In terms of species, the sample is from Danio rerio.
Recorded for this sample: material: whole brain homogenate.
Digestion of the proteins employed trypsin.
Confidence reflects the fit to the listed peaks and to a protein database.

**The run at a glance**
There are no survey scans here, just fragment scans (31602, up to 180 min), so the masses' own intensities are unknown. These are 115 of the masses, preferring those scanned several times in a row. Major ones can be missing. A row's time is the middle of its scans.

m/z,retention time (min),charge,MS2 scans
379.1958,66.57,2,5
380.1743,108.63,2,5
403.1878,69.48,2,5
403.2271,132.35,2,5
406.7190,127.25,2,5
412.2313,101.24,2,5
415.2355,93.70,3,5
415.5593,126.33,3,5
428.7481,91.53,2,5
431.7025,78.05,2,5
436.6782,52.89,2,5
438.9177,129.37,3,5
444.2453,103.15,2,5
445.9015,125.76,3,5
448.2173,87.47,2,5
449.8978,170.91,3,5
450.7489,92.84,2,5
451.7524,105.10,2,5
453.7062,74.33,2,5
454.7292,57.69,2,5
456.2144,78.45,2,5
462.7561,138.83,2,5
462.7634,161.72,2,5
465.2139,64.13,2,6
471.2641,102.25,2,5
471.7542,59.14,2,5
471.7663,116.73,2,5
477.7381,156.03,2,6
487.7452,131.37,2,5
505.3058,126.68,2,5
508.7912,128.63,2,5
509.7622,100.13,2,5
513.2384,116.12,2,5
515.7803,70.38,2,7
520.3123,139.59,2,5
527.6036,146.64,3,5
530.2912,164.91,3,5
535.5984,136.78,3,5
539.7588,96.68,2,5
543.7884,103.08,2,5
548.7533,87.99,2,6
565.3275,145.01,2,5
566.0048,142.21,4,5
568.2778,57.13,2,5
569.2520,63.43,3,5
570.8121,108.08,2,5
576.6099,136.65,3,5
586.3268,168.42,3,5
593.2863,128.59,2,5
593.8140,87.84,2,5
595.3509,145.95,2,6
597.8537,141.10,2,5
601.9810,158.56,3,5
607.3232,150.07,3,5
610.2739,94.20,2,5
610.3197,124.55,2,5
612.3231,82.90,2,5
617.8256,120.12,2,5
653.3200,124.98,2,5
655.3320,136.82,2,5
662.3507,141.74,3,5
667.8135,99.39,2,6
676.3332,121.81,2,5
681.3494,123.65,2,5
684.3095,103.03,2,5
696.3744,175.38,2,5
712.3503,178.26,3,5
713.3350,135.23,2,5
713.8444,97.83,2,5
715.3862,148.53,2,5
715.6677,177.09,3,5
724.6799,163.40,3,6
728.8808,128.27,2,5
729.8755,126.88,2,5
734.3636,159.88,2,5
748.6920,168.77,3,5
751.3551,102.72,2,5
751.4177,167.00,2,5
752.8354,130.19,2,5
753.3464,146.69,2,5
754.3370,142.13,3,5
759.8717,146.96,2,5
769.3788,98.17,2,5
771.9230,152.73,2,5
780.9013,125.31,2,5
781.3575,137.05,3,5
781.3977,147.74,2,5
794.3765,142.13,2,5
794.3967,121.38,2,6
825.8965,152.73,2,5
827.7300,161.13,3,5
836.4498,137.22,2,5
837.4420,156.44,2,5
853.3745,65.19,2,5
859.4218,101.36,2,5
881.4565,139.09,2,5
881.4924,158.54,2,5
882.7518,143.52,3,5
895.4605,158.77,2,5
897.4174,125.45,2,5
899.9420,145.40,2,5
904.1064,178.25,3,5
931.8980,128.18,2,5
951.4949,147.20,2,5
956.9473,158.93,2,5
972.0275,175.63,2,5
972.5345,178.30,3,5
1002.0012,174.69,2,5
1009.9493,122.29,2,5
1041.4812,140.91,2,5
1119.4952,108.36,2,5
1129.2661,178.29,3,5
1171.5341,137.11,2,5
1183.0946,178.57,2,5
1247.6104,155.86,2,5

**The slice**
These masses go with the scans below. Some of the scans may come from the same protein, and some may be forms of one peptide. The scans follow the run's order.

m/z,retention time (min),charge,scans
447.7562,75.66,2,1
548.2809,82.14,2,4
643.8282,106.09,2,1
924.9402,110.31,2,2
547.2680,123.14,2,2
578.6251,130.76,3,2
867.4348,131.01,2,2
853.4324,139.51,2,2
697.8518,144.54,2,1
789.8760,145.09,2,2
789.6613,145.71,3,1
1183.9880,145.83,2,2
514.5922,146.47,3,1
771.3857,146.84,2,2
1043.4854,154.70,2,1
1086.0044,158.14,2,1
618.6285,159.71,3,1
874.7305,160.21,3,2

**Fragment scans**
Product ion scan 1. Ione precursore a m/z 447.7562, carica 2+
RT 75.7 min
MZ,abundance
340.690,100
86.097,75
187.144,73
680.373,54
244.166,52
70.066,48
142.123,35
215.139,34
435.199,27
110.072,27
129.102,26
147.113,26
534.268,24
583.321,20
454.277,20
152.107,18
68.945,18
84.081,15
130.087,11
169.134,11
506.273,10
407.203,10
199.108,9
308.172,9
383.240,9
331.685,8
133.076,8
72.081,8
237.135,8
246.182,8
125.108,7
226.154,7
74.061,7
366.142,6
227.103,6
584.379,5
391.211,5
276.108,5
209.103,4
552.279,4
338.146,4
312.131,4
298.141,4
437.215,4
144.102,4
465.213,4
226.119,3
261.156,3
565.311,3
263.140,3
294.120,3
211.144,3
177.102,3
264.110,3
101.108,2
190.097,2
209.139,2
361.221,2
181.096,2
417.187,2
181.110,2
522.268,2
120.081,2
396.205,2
ID: LTPEAHVK
Estimated probability: 0.99
Source protein: Glial fibrillary acidic protein (gfap, Q58EE9)
Assignments: {"Imm-P": 70.066, "Imm-V": 72.081, "Imm-T": 74.061, "Imm-K-NH3": 84.081, "Imm-L/I": 86.097, "Imm-K": 101.108, "Imm-H": 110.072, "y1-H2O": 129.102, "y1-NH3": 130.087, "y1": 147.113, "internal-TP-H2O": 181.096, "internal-AH-CO": 181.110, "a2": 187.144, "internal-TP": 199.108, "internal-AH": 209.103, "internal-HV-CO": 209.139, "b2": 215.139, "internal-PE": 227.103, "internal-HV": 237.135, "y2": 246.182, "internal-PEA": 298.141, "internal-AHV": 308.172, "y6-H2O(2+)": 331.685, "internal-EAH": 338.146, "y6(2+)": 340.690, "y3": 383.240, "y7(2+)": 391.211, "internal-PEAH": 435.199, "internal-EAHV": 437.215, "y4": 454.277, "internal-PEAHV": 534.268, "y5-H2O": 565.311, "y5": 583.321, "y6": 680.373}

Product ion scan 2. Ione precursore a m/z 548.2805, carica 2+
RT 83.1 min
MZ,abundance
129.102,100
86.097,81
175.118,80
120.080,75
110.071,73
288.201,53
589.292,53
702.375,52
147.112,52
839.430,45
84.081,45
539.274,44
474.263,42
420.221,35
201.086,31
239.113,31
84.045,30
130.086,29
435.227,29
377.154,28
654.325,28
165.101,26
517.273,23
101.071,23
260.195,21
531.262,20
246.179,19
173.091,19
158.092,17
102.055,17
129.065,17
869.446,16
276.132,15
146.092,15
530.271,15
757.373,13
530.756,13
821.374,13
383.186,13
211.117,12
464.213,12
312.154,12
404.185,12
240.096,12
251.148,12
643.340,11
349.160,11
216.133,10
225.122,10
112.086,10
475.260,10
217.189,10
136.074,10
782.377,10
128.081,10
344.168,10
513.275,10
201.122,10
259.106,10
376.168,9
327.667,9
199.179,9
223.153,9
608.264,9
ID: QQHLDGELR
Estimated probability: 0.98
Source protein: Cell division cycle 5-like protein isoform X1 (cdc5l, A0AC58HMF3)
Assignments: {"Imm-E-H2O": 84.045, "Imm-L/I": 86.097, "a1": 101.071, "Imm-E": 102.055, "Imm-H": 110.071, "Imm-R-NH3": 112.086, "y1-NH3": 158.092, "y1": 175.118, "internal-HL-CO": 223.153, "b2-H2O": 239.113, "b2-NH3": 240.096, "internal-HL": 251.148, "y2": 288.201, "b3-H2O": 376.168, "b3-NH3": 377.154, "y7(2+)": 420.221, "y4": 474.263, "parent-H2O(2+)": 539.274, "y5": 589.292, "y6": 702.375, "y7": 839.430}

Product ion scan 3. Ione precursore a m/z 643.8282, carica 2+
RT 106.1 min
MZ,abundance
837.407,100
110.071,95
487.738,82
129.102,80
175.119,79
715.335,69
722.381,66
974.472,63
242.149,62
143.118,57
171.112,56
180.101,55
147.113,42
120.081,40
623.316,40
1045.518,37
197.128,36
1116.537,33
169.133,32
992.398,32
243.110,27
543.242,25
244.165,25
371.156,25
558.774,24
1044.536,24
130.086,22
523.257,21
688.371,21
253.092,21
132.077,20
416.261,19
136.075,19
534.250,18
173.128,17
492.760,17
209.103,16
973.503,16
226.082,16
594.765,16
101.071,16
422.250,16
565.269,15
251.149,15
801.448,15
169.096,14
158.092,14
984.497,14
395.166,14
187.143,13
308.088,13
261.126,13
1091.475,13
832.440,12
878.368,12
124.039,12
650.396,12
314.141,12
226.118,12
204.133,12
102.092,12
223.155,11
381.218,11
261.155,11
ID: NQAGDIGSQIQR
Estimated probability: 0.90
Source protein: Histone-lysine N-methyltransferase 2C (kmt2d, A0A8M3B696)
Assignments: {"Imm-Q": 101.071, "y1-NH3": 158.092, "y1": 175.119, "b2-NH3": 226.082, "b2": 243.110, "b3": 314.141, "y3": 416.261, "y6": 688.371, "y7": 801.448, "y9": 973.503, "y10": 1044.536}

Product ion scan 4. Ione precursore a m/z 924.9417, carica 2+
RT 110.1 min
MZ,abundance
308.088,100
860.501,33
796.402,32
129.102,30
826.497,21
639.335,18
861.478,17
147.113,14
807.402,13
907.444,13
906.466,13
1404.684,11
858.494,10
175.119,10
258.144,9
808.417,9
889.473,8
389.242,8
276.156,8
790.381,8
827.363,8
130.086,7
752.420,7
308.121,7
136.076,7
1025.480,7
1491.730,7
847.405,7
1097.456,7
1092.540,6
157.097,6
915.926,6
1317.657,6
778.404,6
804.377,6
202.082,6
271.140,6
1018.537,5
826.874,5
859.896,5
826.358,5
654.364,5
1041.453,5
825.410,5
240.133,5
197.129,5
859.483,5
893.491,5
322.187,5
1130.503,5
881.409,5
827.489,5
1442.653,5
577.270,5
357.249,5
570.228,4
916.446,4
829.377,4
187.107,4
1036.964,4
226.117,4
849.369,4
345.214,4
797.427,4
ID: GVNSSSNNAEHISYLEK
Estimated probability: 0.99
Source protein: Cell division cycle 5-like protein isoform X1 (cdc5l, A0AC58HMF3)
Assignments: {"a2": 129.102, "y1-NH3": 130.086, "Imm-Y": 136.076, "y1": 147.113, "b2": 157.097, "y2-H2O": 258.144, "b3": 271.140, "y2": 276.156, "y3": 389.242, "y5": 639.335, "y6": 752.420, "y7": 889.473, "parent-H2O(2+)": 915.926, "y8": 1018.537, "b11": 1097.456, "y11": 1317.657, "y12": 1404.684, "b14-H2O": 1442.653, "y13": 1491.730}

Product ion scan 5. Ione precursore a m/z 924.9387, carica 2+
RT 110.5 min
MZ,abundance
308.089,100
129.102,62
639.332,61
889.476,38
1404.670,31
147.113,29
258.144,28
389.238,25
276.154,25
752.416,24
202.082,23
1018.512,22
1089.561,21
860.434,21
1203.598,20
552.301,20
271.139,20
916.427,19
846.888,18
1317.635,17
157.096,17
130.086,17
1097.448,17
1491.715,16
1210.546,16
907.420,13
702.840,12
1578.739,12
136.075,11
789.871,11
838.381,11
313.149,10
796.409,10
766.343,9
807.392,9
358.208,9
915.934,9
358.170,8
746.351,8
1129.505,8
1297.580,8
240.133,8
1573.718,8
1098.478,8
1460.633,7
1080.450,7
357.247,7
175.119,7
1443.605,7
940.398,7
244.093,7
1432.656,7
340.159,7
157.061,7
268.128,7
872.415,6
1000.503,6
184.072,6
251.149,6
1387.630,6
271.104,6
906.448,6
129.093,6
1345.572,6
Same precursor as scan 4 and at about the same time. Recurring here: that scan's y2, y3, y5, y6, y7, y11, y12 and y13.
ID: GVNSSSNNAEHISYLEK
Estimated probability: 0.99
Source protein: Cell division cycle 5-like protein isoform X1 (cdc5l, A0AC58HMF3)
Assignments: {"a2": 129.102, "y1-NH3": 130.086, "Imm-Y": 136.075, "y1": 147.113, "b2": 157.096, "internal-NS-H2O": 184.072, "internal-NS": 202.082, "internal-HI": 251.149, "y2-H2O": 258.144, "b3": 271.139, "y2": 276.154, "b4-H2O": 340.159, "b4": 358.170, "y3": 389.238, "y4": 552.301, "y5": 639.332, "y12(2+)": 702.840, "y13(2+)": 746.351, "y6": 752.416, "y14(2+)": 789.871, "y15-NH3(2+)": 838.381, "y15(2+)": 846.888, "y7": 889.476, "parent-H2O(2+)": 915.934, "parent-NH3(2+)": 916.427, "y8-H2O": 1000.503, "y8": 1018.512, "y9": 1089.561, "b11": 1097.448, "y10": 1203.598, "b12": 1210.546, "b13": 1297.580, "y11": 1317.635, "y12": 1404.670, "b14-NH3": 1443.605, "b14": 1460.633, "y13": 1491.715, "b15": 1573.718, "y14": 1578.739}

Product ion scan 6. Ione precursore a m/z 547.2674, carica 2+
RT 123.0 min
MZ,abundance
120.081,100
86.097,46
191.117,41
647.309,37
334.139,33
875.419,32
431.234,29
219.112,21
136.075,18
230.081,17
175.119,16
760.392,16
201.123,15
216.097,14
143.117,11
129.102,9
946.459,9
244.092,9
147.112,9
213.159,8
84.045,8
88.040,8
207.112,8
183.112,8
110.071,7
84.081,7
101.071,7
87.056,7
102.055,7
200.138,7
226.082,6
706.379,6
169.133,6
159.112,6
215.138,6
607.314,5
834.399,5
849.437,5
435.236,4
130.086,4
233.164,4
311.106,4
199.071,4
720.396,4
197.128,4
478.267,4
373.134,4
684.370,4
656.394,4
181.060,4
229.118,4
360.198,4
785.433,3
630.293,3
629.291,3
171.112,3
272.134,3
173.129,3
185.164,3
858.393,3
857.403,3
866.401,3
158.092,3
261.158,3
ID: FADLTDAANR
Estimated probability: 0.99
Source protein: Glial fibrillary acidic protein (gfap, Q58EE9)
Assignments: {"Imm-L/I": 86.097, "Imm-N": 87.056, "Imm-D": 88.040, "Imm-F": 120.081, "y1-NH3": 158.092, "y1": 175.119, "a2": 191.117, "internal-LT-H2O": 197.128, "internal-DL-CO": 201.123, "internal-LT": 215.138, "b2": 219.112, "internal-DL": 229.118, "y2-NH3": 272.134, "b3": 334.139, "y3": 360.198, "y4": 431.234, "y6": 647.309, "y7": 760.392, "y8-H2O": 857.403, "y8-NH3": 858.393, "y8": 875.419, "y9": 946.459}

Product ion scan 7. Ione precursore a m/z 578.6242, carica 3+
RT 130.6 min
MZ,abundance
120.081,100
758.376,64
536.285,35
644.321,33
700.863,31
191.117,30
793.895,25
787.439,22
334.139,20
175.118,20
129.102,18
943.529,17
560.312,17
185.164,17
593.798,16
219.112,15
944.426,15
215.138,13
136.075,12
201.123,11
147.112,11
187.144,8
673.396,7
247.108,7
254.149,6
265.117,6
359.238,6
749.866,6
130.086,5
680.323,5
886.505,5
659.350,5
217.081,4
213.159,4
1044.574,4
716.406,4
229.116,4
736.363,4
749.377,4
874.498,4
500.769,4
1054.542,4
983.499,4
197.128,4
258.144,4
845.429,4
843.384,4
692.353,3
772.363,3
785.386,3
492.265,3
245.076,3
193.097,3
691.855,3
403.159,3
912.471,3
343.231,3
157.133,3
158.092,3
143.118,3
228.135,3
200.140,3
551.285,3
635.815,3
Relative to scan 6, this peptide measures about 640.33 Da heavier. Shared peaks include scan 6's b2, b3 and y1.
ID: FADLTDAANRNGEALR
Estimated probability: 0.99
Source protein: Glial fibrillary acidic protein (gfap, Q58EE9)
Assignments: {"Imm-F": 120.081, "y1-NH3": 158.092, "y1": 175.118, "internal-LT-CO": 187.144, "a2": 191.117, "internal-LT-H2O": 197.128, "internal-DL-CO": 201.123, "internal-LT": 215.138, "internal-TD": 217.081, "b2": 219.112, "internal-DL": 229.116, "b3": 334.139, "y3": 359.238, "y9(2+)": 500.769, "y10(2+)": 536.285, "y11(2+)": 593.798, "y12-NH3(2+)": 635.815, "y12(2+)": 644.321, "y6": 659.350, "y13-H2O(2+)": 691.855, "y13-NH3(2+)": 692.353, "y13(2+)": 700.863, "y14-H2O(2+)": 749.377, "y14-NH3(2+)": 749.866, "y14(2+)": 758.376, "y15-NH3(2+)": 785.386, "y15(2+)": 793.895, "y9-NH3": 983.499, "y10-NH3": 1054.542}

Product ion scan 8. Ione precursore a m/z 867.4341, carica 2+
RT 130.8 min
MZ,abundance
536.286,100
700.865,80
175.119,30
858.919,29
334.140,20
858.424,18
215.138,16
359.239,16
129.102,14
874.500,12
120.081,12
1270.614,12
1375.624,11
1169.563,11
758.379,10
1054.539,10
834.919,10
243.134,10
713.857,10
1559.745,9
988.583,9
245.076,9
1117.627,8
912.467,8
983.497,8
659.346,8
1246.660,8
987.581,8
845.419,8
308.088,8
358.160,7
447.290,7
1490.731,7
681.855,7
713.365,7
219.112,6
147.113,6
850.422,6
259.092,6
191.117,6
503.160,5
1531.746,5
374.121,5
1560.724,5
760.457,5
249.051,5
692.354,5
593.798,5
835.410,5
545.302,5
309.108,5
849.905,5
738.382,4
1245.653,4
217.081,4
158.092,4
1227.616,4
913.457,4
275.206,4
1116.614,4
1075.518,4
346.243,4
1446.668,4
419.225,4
Same neutral mass as scan 7, in a different charge state and at about the same time. Shared peaks include that scan's b3, y1, y3, y6, y10(2+), y11(2+), y13(2+) and y14(2+).
ID: FADLTDAANRNGEALR
Estimated probability: 0.99
Source protein: Glial fibrillary acidic protein (gfap, Q58EE9)
Assignments: {"Imm-F": 120.081, "y1-NH3": 158.092, "y1": 175.119, "a2": 191.117, "internal-LT": 215.138, "internal-TD": 217.081, "b2": 219.112, "b3": 334.140, "y3": 359.239, "y10(2+)": 536.286, "y5": 545.302, "y11(2+)": 593.798, "y6": 659.346, "y13-NH3(2+)": 692.354, "y13(2+)": 700.865, "y14(2+)": 758.379, "parent-H2O(2+)": 858.424, "parent-NH3(2+)": 858.919, "y8-NH3": 912.467, "y9-NH3": 983.497, "y10-NH3": 1054.539, "b10": 1075.518, "y11-NH3": 1169.563, "y12-NH3": 1270.614, "b13": 1375.624, "b14": 1446.668, "a15": 1531.746, "b15": 1559.745}

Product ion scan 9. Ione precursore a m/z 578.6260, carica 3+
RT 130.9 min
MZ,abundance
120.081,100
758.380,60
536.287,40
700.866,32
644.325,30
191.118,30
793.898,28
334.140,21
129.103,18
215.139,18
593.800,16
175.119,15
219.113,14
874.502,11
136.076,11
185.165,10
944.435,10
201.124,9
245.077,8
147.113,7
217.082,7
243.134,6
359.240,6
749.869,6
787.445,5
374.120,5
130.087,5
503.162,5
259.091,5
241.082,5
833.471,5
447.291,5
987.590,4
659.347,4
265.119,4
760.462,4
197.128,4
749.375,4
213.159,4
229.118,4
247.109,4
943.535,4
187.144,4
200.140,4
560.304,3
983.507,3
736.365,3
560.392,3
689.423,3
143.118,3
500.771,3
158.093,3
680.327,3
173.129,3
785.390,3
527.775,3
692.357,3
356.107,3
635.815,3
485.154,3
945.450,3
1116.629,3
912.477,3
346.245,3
Same neutral mass as scan 8, in a different charge state and at about the same time. Shared peaks include that scan's b3, y1, y3, y6, y10(2+), y11(2+), y13(2+) and y14(2+).
ID: FADLTDAANRNGEALR
Estimated probability: 0.99
Source protein: Glial fibrillary acidic protein (gfap, Q58EE9)
Assignments: {"Imm-F": 120.081, "y1-NH3": 158.093, "y1": 175.119, "internal-LT-CO": 187.144, "a2": 191.118, "internal-LT-H2O": 197.128, "internal-DL-CO": 201.124, "internal-LT": 215.139, "internal-TD": 217.082, "b2": 219.113, "internal-DL": 229.118, "b3": 334.140, "y3": 359.240, "y9(2+)": 500.771, "y10-NH3(2+)": 527.775, "y10(2+)": 536.287, "y11(2+)": 593.800, "y12-NH3(2+)": 635.815, "y12(2+)": 644.325, "y6": 659.347, "y13-NH3(2+)": 692.357, "y13(2+)": 700.866, "y14-H2O(2+)": 749.375, "y14-NH3(2+)": 749.869, "y14(2+)": 758.380, "y15-NH3(2+)": 785.390, "y15(2+)": 793.898, "y9-NH3": 983.507}

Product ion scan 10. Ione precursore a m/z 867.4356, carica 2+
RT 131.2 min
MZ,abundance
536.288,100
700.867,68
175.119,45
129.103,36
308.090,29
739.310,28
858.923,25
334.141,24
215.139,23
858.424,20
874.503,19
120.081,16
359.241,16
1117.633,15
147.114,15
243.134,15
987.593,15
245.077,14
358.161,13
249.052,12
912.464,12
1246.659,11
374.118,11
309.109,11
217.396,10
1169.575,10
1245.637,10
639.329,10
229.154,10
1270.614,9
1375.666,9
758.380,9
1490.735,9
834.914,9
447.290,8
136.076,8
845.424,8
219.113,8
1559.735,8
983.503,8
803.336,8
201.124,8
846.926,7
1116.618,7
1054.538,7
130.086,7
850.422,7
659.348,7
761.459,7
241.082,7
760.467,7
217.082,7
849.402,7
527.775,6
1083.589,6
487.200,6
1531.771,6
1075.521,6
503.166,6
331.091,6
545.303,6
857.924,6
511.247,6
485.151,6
Same neutral mass as scan 9, at another charge and at about the same time. Shared peaks include that scan's b2, b3, y1, y3, y6, y10(2+), y13(2+) and y14(2+).
ID: FADLTDAANRNGEALR
Estimated probability: 0.90
Source protein: Glial fibrillary acidic protein (gfap, Q58EE9)
Assignments: {"Imm-F": 120.081, "y1": 175.119, "internal-LT": 215.139, "internal-TD": 217.082, "b2": 219.113, "b3": 334.141, "y3": 359.241, "y10-NH3(2+)": 527.775, "y10(2+)": 536.288, "y5": 545.303, "y6": 659.348, "y13(2+)": 700.867, "y14(2+)": 758.380, "parent-H2O(2+)": 858.424, "parent-NH3(2+)": 858.923, "y8-NH3": 912.464, "y9-NH3": 983.503, "y10-NH3": 1054.538, "b10": 1075.521, "y11-NH3": 1169.575, "y12-NH3": 1270.614, "b15": 1559.735}

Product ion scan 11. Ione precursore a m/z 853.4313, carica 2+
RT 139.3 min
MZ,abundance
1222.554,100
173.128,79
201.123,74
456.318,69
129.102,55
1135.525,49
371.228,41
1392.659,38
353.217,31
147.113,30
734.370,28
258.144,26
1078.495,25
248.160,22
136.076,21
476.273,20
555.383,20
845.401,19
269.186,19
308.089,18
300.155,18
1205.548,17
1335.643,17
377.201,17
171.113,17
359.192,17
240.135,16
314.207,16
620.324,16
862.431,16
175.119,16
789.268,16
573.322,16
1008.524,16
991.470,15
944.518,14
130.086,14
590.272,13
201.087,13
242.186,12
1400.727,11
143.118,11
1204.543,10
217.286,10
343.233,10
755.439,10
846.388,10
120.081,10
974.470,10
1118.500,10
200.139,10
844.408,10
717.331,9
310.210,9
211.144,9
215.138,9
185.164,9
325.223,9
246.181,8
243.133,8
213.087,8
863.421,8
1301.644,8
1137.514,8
ID: SLLGLSGSEQNGSVETK
Estimated probability: 0.99
Source protein: Striatin-3 isoform X1 (strn3, A0A8M2B571)
Assignments: {"y1-H2O": 129.102, "y1-NH3": 130.086, "internal-LG-CO": 143.118, "y1": 147.113, "internal-LG": 171.113, "a2": 173.128, "b2": 201.123, "internal-GLS-H2O": 240.135, "y2": 248.160, "internal-GLS": 258.144, "b3": 314.207, "a4": 343.233, "b4-H2O": 353.217, "y3-H2O": 359.192, "b4": 371.228, "y3": 377.201, "y4": 476.273, "y6": 620.324, "y7": 734.370, "y8-H2O": 844.408, "y8-NH3": 845.401, "y8": 862.431, "y9": 991.470, "y10": 1078.495, "y11-NH3": 1118.500, "y11": 1135.525, "y12-H2O": 1204.543, "y12": 1222.554, "y13": 1335.643, "y14": 1392.659}

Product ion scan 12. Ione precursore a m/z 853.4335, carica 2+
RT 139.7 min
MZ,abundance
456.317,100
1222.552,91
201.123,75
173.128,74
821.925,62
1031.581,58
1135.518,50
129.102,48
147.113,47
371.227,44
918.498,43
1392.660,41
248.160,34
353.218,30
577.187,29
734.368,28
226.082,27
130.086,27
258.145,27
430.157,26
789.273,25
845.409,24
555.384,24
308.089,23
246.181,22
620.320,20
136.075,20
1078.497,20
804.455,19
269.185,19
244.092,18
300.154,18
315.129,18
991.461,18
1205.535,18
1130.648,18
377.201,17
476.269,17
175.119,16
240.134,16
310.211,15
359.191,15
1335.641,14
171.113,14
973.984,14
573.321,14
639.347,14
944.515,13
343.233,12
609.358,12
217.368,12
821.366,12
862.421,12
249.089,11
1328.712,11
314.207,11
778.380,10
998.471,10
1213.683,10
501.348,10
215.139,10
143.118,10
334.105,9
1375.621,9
Same precursor as scan 11 and at about the same time. Shared peaks include that scan's y7, y8, y9, y10, y11, y12, y13 and y14.
ID: SLLGLSGSEQNGSVETK
Estimated probability: 0.99
Source protein: Striatin-3 isoform X1 (strn3, A0A8M2B571)
Assignments: {"y1-H2O": 129.102, "y1-NH3": 130.086, "internal-LG-CO": 143.118, "y1": 147.113, "internal-LG": 171.113, "a2": 173.128, "b2": 201.123, "internal-GLS-H2O": 240.134, "y2": 248.160, "internal-GLS": 258.145, "b3": 314.207, "a4": 343.233, "b4-H2O": 353.218, "y3-H2O": 359.191, "b4": 371.227, "y3": 377.201, "y4": 476.269, "y6": 620.320, "y7": 734.368, "y8": 862.421, "y9": 991.461, "y10": 1078.497, "y11": 1135.518, "y12-NH3": 1205.535, "y12": 1222.552, "y13": 1335.641, "y14-NH3": 1375.621, "y14": 1392.660}

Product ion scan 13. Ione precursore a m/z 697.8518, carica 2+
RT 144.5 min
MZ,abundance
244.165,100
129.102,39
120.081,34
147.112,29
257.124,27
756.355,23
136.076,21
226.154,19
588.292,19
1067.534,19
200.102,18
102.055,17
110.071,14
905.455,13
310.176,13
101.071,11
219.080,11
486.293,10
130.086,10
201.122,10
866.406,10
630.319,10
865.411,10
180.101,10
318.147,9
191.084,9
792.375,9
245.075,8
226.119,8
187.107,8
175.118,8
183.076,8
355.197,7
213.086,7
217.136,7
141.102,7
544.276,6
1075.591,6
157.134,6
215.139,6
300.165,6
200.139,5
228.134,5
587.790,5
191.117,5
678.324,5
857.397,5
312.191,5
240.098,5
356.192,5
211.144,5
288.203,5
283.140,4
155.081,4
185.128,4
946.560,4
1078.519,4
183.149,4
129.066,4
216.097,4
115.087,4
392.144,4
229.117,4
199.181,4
ID: AQGAPLTPDFYSK
Estimated probability: 0.98
Source protein: AT-rich interactive domain-containing protein 3 (arid3b, A0A0R4IZF6)
Assignments: {"Imm-Q": 101.071, "Imm-F": 120.081, "y1-H2O": 129.102, "y1-NH3": 130.086, "Imm-Y": 136.076, "y1": 147.112, "b2-NH3": 183.076, "b2": 200.102, "internal-GAP": 226.119, "b3-NH3": 240.098, "b3": 257.124, "internal-PLT": 312.191, "y4": 544.276, "y6": 756.355, "y7": 857.397, "y9": 1067.534}

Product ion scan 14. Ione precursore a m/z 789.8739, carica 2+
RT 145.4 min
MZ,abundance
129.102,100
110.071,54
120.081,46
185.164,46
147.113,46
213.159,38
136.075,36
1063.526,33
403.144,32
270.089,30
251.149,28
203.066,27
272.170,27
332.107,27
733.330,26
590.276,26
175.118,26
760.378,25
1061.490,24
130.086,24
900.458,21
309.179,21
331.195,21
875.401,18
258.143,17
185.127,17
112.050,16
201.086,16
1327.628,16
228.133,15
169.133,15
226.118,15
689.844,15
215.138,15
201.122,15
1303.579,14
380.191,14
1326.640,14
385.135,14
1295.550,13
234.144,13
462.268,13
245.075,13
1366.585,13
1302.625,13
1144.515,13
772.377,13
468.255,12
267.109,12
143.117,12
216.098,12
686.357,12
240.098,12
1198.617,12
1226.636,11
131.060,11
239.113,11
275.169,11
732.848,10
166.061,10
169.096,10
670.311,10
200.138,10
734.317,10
ID: SDEAIYDVAFHPSK
Estimated probability: 0.99
Source protein: Striatin-3 isoform X1 (strn3, A0A8M2B571)
Assignments: {"Imm-H": 110.071, "Imm-F": 120.081, "y1-H2O": 129.102, "y1-NH3": 130.086, "Imm-Y": 136.075, "y1": 147.113, "b2": 203.066, "y2": 234.144, "y3": 331.195, "b3": 332.107, "b4-H2O": 385.135, "b4": 403.144, "y4": 468.255, "y6": 686.357, "y8": 900.458, "y9": 1063.526}
Probable co-eluting peptide: IVASM(+15.99)WDGLGEEQK, 2+, precursor 789.88. Ions: b2 213.159, y2 275.169, y5 590.276, y7 760.378, y8 875.401, y9 1061.490, y11 1295.550, y12 1366.585

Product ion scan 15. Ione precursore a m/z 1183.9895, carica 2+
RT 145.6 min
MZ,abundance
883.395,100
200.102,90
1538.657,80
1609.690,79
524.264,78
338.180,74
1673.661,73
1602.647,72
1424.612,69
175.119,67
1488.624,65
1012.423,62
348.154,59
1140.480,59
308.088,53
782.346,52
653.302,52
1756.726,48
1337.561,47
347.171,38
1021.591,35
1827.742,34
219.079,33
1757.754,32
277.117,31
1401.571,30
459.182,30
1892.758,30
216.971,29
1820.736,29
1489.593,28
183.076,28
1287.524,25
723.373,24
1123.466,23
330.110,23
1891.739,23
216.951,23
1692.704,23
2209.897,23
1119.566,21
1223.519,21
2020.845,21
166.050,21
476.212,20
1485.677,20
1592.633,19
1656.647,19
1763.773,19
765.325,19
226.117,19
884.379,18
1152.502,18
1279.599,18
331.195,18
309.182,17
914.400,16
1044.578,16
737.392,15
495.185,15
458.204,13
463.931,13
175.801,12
ID: AQFEAM(+15.99)ANSNM(+15.99)QETEEWYR
Estimated probability: 0.99
Source protein: Glial fibrillary acidic protein (gfap, Q58EE9)
Assignments: {"y1": 175.119, "b2-NH3": 183.076, "b2": 200.102, "internal-AM(+15.99)": 219.079, "internal-FE": 277.117, "y2": 338.180, "b3": 347.171, "internal-FEA": 348.154, "b4-H2O": 458.204, "b4-NH3": 459.182, "b4": 476.212, "y3": 524.264, "y4": 653.302, "b7": 765.325, "y5": 782.346, "y6": 883.395, "y7": 1012.423, "y8-NH3": 1123.466, "y8": 1140.480, "y9": 1287.524, "y10": 1401.571, "y11-CH4SO": 1424.612, "y11": 1488.624, "y12-CH4SO": 1538.657, "y12": 1602.647, "y13-CH4SO": 1609.690, "y13-NH3": 1656.647, "y13": 1673.661, "y14-CH4SO": 1756.726, "y14": 1820.736, "y15": 1891.739, "y15 isotope": 1892.758}

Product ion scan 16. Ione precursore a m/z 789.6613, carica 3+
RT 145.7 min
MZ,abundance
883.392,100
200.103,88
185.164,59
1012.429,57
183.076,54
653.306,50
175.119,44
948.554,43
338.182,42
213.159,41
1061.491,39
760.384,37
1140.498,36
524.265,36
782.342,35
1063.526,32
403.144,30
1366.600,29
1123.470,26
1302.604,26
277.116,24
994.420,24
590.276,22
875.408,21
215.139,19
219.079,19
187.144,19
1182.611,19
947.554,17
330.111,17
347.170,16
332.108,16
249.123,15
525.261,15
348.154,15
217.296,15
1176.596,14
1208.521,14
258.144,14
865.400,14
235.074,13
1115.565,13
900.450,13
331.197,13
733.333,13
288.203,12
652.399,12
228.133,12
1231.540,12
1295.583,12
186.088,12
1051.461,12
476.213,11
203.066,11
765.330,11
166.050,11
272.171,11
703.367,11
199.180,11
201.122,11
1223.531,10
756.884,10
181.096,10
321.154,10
The same neutral mass as scan 15, at another charge and at about the same time. Recurring here: that scan's y1, y2, y3, y4, y5, y6, y7 and y8.
ID: AQFEAM(+15.99)ANSNM(+15.99)QETEEWYR
Estimated probability: 0.99
Source protein: Glial fibrillary acidic protein (gfap, Q58EE9)
Assignments: {"y1": 175.119, "b2-NH3": 183.076, "internal-AN": 186.088, "b2": 200.103, "internal-AM(+15.99)": 219.079, "internal-FE-CO": 249.123, "internal-FE": 277.116, "y2-NH3": 321.154, "y2": 338.182, "b3": 347.170, "internal-FEA": 348.154, "b4": 476.213, "y3": 524.265, "y4": 653.306, "b7": 765.330, "y5": 782.342, "y6-H2O": 865.400, "y6": 883.392, "y7-H2O": 994.420, "y7": 1012.429, "y8-NH3": 1123.470, "y8": 1140.498, "y9-CH4SO": 1223.531}
Probable co-eluting peptide: SDEAIYDVAFHPSK, 2+, precursor 789.87. Ions: b2 203.066, y3 331.197, b3 332.108, b4 403.144, y8 900.450, y9 1063.526, y10 1176.596

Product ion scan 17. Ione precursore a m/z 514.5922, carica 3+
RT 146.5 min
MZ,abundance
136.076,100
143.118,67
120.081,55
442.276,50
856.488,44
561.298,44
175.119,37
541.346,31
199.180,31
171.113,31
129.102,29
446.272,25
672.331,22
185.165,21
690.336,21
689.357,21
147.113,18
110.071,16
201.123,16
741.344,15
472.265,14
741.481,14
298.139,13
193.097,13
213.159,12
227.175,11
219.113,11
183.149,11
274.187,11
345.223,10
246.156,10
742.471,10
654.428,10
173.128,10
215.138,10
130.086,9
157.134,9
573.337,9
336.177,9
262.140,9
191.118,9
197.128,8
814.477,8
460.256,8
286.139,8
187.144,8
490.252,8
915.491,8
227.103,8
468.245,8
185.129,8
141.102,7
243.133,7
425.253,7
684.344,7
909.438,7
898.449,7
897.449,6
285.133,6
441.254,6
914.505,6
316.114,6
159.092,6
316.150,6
ID: FAIETAGYQDTVAR
Estimated probability: 0.99
Source protein: Glial fibrillary acidic protein (gfap, Q58EE9)
Assignments: {"Imm-F": 120.081, "Imm-Y": 136.076, "y1": 175.119, "a2": 191.118, "b2": 219.113, "y2": 246.156, "internal-DTV-H2O": 298.139, "internal-DTV": 316.150, "y6-H2O(2+)": 336.177, "y3": 345.223, "y4": 446.272, "y5": 561.298, "b7-H2O": 672.331, "y6": 689.357, "y8": 909.438}
Probable co-eluting peptide: AVDSLVPIGR, 2+, precursor 513.80. Ions: b2 171.113, b3 286.139, y4 442.276, y5 541.346, y6 654.428, y8 856.488

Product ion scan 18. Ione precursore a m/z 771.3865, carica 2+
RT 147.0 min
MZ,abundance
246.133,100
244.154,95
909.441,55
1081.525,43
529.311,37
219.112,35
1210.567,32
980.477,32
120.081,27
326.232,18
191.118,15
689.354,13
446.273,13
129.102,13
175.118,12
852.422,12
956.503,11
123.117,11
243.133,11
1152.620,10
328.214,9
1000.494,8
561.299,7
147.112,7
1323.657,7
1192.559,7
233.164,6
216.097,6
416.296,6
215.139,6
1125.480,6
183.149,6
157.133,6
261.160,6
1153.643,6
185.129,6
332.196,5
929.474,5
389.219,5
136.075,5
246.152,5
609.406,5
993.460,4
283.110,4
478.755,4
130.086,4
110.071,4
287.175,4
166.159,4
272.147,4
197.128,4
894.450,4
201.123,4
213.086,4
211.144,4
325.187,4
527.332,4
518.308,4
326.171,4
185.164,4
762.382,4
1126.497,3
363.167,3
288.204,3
Same neutral mass as scan 17, at another charge. Recurring here: scan 17's b2, y1, y2, y4, y5, y6 and y8.
ID: FAIETAGYQDTVAR
Estimated probability: 0.99
Source protein: Glial fibrillary acidic protein (gfap, Q58EE9)
Assignments: {"Imm-F": 120.081, "Imm-Y": 136.075, "internal-AI-CO": 157.133, "y1": 175.118, "internal-AI": 185.129, "a2": 191.118, "internal-TV": 201.123, "internal-IE-CO": 215.139, "b2": 219.112, "internal-IE": 243.133, "y2": 246.152, "b3": 332.196, "y4": 446.273, "y5": 561.299, "y6": 689.354, "parent-H2O(2+)": 762.382, "y7": 852.422, "y8": 909.441, "y9": 980.477, "y10": 1081.525, "y11-H2O": 1192.559, "y11": 1210.567, "y12": 1323.657}

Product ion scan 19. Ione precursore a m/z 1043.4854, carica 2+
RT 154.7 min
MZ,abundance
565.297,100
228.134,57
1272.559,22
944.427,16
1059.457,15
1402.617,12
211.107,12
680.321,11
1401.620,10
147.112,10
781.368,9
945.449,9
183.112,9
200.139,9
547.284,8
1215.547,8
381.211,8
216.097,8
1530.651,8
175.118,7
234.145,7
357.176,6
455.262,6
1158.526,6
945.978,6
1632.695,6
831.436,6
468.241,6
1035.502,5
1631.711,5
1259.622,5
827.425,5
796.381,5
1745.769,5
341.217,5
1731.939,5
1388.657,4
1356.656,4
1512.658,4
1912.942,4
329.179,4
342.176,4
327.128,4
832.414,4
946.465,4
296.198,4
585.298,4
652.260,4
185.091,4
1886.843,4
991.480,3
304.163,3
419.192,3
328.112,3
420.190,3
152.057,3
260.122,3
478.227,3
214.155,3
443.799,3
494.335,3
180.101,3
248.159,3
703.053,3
ID: LNINTEEGGVDYTDPSFSK
Estimated probability: 0.99
Source protein: Cell division cycle 5-like protein isoform X1 (cdc5l, A0AC58HMF3)
Assignments: {"y1": 147.112, "internal-PS": 185.091, "a2": 200.139, "b2-NH3": 211.107, "internal-NT": 216.097, "b2": 228.134, "y2": 234.145, "internal-INT": 329.179, "b3": 341.217, "internal-NIN": 342.176, "y3": 381.211, "internal-PSFS": 419.192, "b4": 455.262, "y4": 468.241, "y5-H2O": 547.284, "y5": 565.297, "y6": 680.321, "y7": 781.368, "b7-H2O": 796.381, "y8": 944.427, "y9": 1059.457, "y10": 1158.526, "y11": 1215.547, "y12": 1272.559, "y13": 1401.620, "y13 isotope": 1402.617, "y14-H2O": 1512.658, "y14": 1530.651, "y15": 1631.711, "y16": 1745.769}

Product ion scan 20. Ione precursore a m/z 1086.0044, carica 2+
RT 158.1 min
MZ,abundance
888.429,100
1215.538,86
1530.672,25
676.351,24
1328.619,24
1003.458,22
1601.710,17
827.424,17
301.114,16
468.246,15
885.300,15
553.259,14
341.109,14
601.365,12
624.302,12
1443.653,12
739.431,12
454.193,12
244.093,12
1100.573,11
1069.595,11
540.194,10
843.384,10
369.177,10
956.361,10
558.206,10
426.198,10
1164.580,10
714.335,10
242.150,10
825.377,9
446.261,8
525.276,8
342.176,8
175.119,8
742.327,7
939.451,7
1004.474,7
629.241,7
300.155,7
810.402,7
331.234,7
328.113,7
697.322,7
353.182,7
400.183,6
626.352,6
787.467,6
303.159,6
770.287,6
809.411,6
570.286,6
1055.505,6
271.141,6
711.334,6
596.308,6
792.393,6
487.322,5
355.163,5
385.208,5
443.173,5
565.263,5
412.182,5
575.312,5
ID: VGNEGLASDLPDDPDTEDALK
Estimated probability: 0.99
Source protein: Striatin-3 isoform X1 (strn3, A0A8M2B571)
Assignments: {"internal-GLA": 242.150, "internal-NE": 244.093, "b3": 271.141, "internal-EGL": 300.155, "internal-GNE": 301.114, "internal-PDD": 328.113, "y3": 331.234, "b4": 400.183, "y4": 446.261, "internal-PDDPD": 540.194, "b6-NH3": 553.259, "internal-PDTED": 558.206, "b6": 570.286, "y5": 575.312, "b7-NH3": 624.302, "internal-PDTEDA": 629.241, "y6": 676.351, "b8-NH3": 711.334, "b9-H2O": 825.377, "b9": 843.384, "y8": 888.429, "b10-NH3": 939.451, "y9": 1003.458, "y11": 1215.538, "y12": 1328.619, "y13": 1443.653, "y14": 1530.672, "y15": 1601.710}

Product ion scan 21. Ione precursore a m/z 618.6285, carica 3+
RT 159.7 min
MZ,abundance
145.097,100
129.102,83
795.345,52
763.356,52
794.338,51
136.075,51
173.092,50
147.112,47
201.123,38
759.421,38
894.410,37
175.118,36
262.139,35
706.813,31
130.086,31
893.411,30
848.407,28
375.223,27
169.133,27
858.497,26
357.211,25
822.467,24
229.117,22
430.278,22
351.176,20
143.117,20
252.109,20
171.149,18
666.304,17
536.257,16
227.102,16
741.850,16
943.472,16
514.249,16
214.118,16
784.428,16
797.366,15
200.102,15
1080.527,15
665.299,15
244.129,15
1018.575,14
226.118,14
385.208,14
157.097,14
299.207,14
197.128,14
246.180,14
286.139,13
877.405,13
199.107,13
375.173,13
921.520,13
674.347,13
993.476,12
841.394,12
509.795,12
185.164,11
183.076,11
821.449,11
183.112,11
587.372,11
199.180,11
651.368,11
ID: TAAQC(+57.02)LEHYEYLLDK
Estimated probability: 0.99
Source protein: Cell division cycle 5-like protein isoform X1 (cdc5l, A0AC58HMF3)
Assignments: {"y1-H2O": 129.102, "y1-NH3": 130.086, "Imm-Y": 136.075, "a2": 145.097, "y1": 147.112, "b2": 173.092, "b3-H2O": 226.118, "b3": 244.129, "y2": 262.139, "y3-H2O": 357.211, "y3": 375.223, "y5": 651.368, "y11(2+)": 741.850, "y12-NH3(2+)": 797.366, "y13(2+)": 841.394, "y7": 943.472, "y8": 1080.527}
Probable co-eluting peptide: NHVNAEEVVVGDLVEVK, 3+, precursor 617.33. Ions: y2 246.180, b2 252.109, b3 351.176, b5 536.257, y5 587.372, b6 665.299, y7 759.421, b7 794.338, b8 893.411

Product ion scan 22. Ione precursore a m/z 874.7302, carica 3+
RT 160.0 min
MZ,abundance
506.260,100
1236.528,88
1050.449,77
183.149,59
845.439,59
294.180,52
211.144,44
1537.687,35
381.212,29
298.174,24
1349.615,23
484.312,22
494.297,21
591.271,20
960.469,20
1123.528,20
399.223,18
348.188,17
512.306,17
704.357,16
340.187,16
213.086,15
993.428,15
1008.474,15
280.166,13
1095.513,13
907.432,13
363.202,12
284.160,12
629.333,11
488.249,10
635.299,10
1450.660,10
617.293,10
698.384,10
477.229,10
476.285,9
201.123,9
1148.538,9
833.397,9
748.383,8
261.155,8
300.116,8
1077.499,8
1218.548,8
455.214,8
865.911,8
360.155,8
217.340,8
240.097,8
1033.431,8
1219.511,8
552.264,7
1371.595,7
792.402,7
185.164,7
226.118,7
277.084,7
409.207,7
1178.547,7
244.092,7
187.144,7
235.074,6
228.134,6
ID: KPAQGFYDTSM(+15.99)EQYDPLEPDFK
Estimated probability: 0.99
Source protein: Cell division cycle 5-like protein isoform X1 (cdc5l, A0AC58HMF3)
Assignments: {"b3-NH3": 280.166, "y2": 294.180, "internal-PLE": 340.187, "internal-PDF": 360.155, "y3": 409.207, "internal-DPLE": 455.214, "y4-H2O": 488.249, "y4": 506.260, "internal-PLEPD": 552.264, "y5-H2O": 617.293, "b6": 629.333, "y5": 635.299, "y6": 748.383, "b7": 792.402, "y7": 845.439, "b8": 907.432, "y8": 960.469, "b9": 1008.474, "b18-NH3(2+)": 1050.449, "b10-H2O": 1077.499, "b10": 1095.513, "y9": 1123.528, "b11-CH4SO": 1178.547, "b12": 1371.595}

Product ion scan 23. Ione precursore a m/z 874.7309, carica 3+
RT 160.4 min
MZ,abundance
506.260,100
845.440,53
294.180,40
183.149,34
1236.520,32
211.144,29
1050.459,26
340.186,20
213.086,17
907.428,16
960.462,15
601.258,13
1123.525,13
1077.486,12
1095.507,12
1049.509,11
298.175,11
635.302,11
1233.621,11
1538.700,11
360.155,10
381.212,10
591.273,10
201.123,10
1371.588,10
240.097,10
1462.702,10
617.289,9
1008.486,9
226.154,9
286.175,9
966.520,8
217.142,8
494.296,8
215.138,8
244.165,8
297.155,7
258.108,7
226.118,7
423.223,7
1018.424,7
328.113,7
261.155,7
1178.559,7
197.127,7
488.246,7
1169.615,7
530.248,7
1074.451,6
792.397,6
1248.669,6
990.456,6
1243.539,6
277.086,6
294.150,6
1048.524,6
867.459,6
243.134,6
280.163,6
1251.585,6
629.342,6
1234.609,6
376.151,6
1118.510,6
Same precursor as scan 22 and at about the same time. The peaks in common include that scan's b10, b12, y2, y4, y5, y7, y8 and y9.
ID: KPAQGFYDTSM(+15.99)EQYDPLEPDFK
Estimated probability: 0.99
Source protein: Cell division cycle 5-like protein isoform X1 (cdc5l, A0AC58HMF3)
Assignments: {"internal-PL-CO": 183.149, "internal-PL": 211.144, "internal-DP": 213.086, "internal-LE-CO": 215.138, "b2": 226.154, "internal-EQ-H2O": 240.097, "internal-LE": 243.134, "internal-EQ": 258.108, "internal-M(+15.99)E": 277.086, "b3-NH3": 280.163, "y2": 294.180, "internal-PAQ": 297.155, "internal-PLE": 340.186, "internal-PDF": 360.155, "internal-YDP": 376.151, "y7(2+)": 423.223, "y4-H2O": 488.246, "y4": 506.260, "y5-H2O": 617.289, "b6": 629.342, "y5": 635.302, "b7": 792.397, "y7": 845.440, "b8": 907.428, "y8": 960.462, "b9-H2O": 990.456, "b9": 1008.486, "b18-NH3(2+)": 1050.459, "b10-H2O": 1077.486, "b10": 1095.507, "y9": 1123.525, "y10": 1251.585, "b12": 1371.588}

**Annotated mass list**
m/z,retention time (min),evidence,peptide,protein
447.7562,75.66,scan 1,LTPEAHVK,gfap
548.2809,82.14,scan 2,QQHLDGELR,cdc5l
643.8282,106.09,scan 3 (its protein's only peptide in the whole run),NQAGDIGSQIQR,kmt2d (rests on one peptide)
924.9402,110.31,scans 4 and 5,GVNSSSNNAEHISYLEK,cdc5l
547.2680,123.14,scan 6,FADLTDAANR,gfap
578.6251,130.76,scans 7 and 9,FADLTDAANRNGEALR,gfap
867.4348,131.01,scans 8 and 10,FADLTDAANRNGEALR,gfap
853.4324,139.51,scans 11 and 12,SLLGLSGSEQNGSVETK,strn3
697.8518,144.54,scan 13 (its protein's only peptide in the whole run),AQGAPLTPDFYSK,arid3b (rests on one peptide)
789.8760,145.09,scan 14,SDEAIYDVAFHPSK,strn3
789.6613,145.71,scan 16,AQFEAM(+15.99)ANSNM(+15.99)QETEEWYR,gfap
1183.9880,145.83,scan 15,AQFEAM(+15.99)ANSNM(+15.99)QETEEWYR,gfap
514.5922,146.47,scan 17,FAIETAGYQDTVAR,gfap
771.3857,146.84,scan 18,FAIETAGYQDTVAR,gfap
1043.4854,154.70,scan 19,LNINTEEGGVDYTDPSFSK,cdc5l
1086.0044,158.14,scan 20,VGNEGLASDLPDDPDTEDALK,strn3
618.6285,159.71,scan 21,TAAQC(+57.02)LEHYEYLLDK,cdc5l
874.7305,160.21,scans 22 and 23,KPAQGFYDTSM(+15.99)EQYDPLEPDFK,cdc5l

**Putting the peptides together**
- Scans 1, 6, 7, 8, 9, 10, 15, 16, 17 and 18: 5 peptides of Glial fibrillary acidic protein (gfap, Q58EE9). These scans cover residues 252-270, 273-288, 329-342 and 410-417 of its 444 residues.
- Scans 2, 4, 5, 19, 21, 22 and 23: 5 peptides of Cell division cycle 5-like protein isoform X1 (cdc5l, A0AC58HMF3). These scans cover residues 92-106, 219-240, 244-252, 448-466 and 600-616 of its 852 residues.
- Scans 11, 12, 14 and 20: 3 peptides of Striatin-3 isoform X1 (strn3, A0A8M2B571). These scans cover residues 201-217, 286-306 and 688-701 of its 717 residues.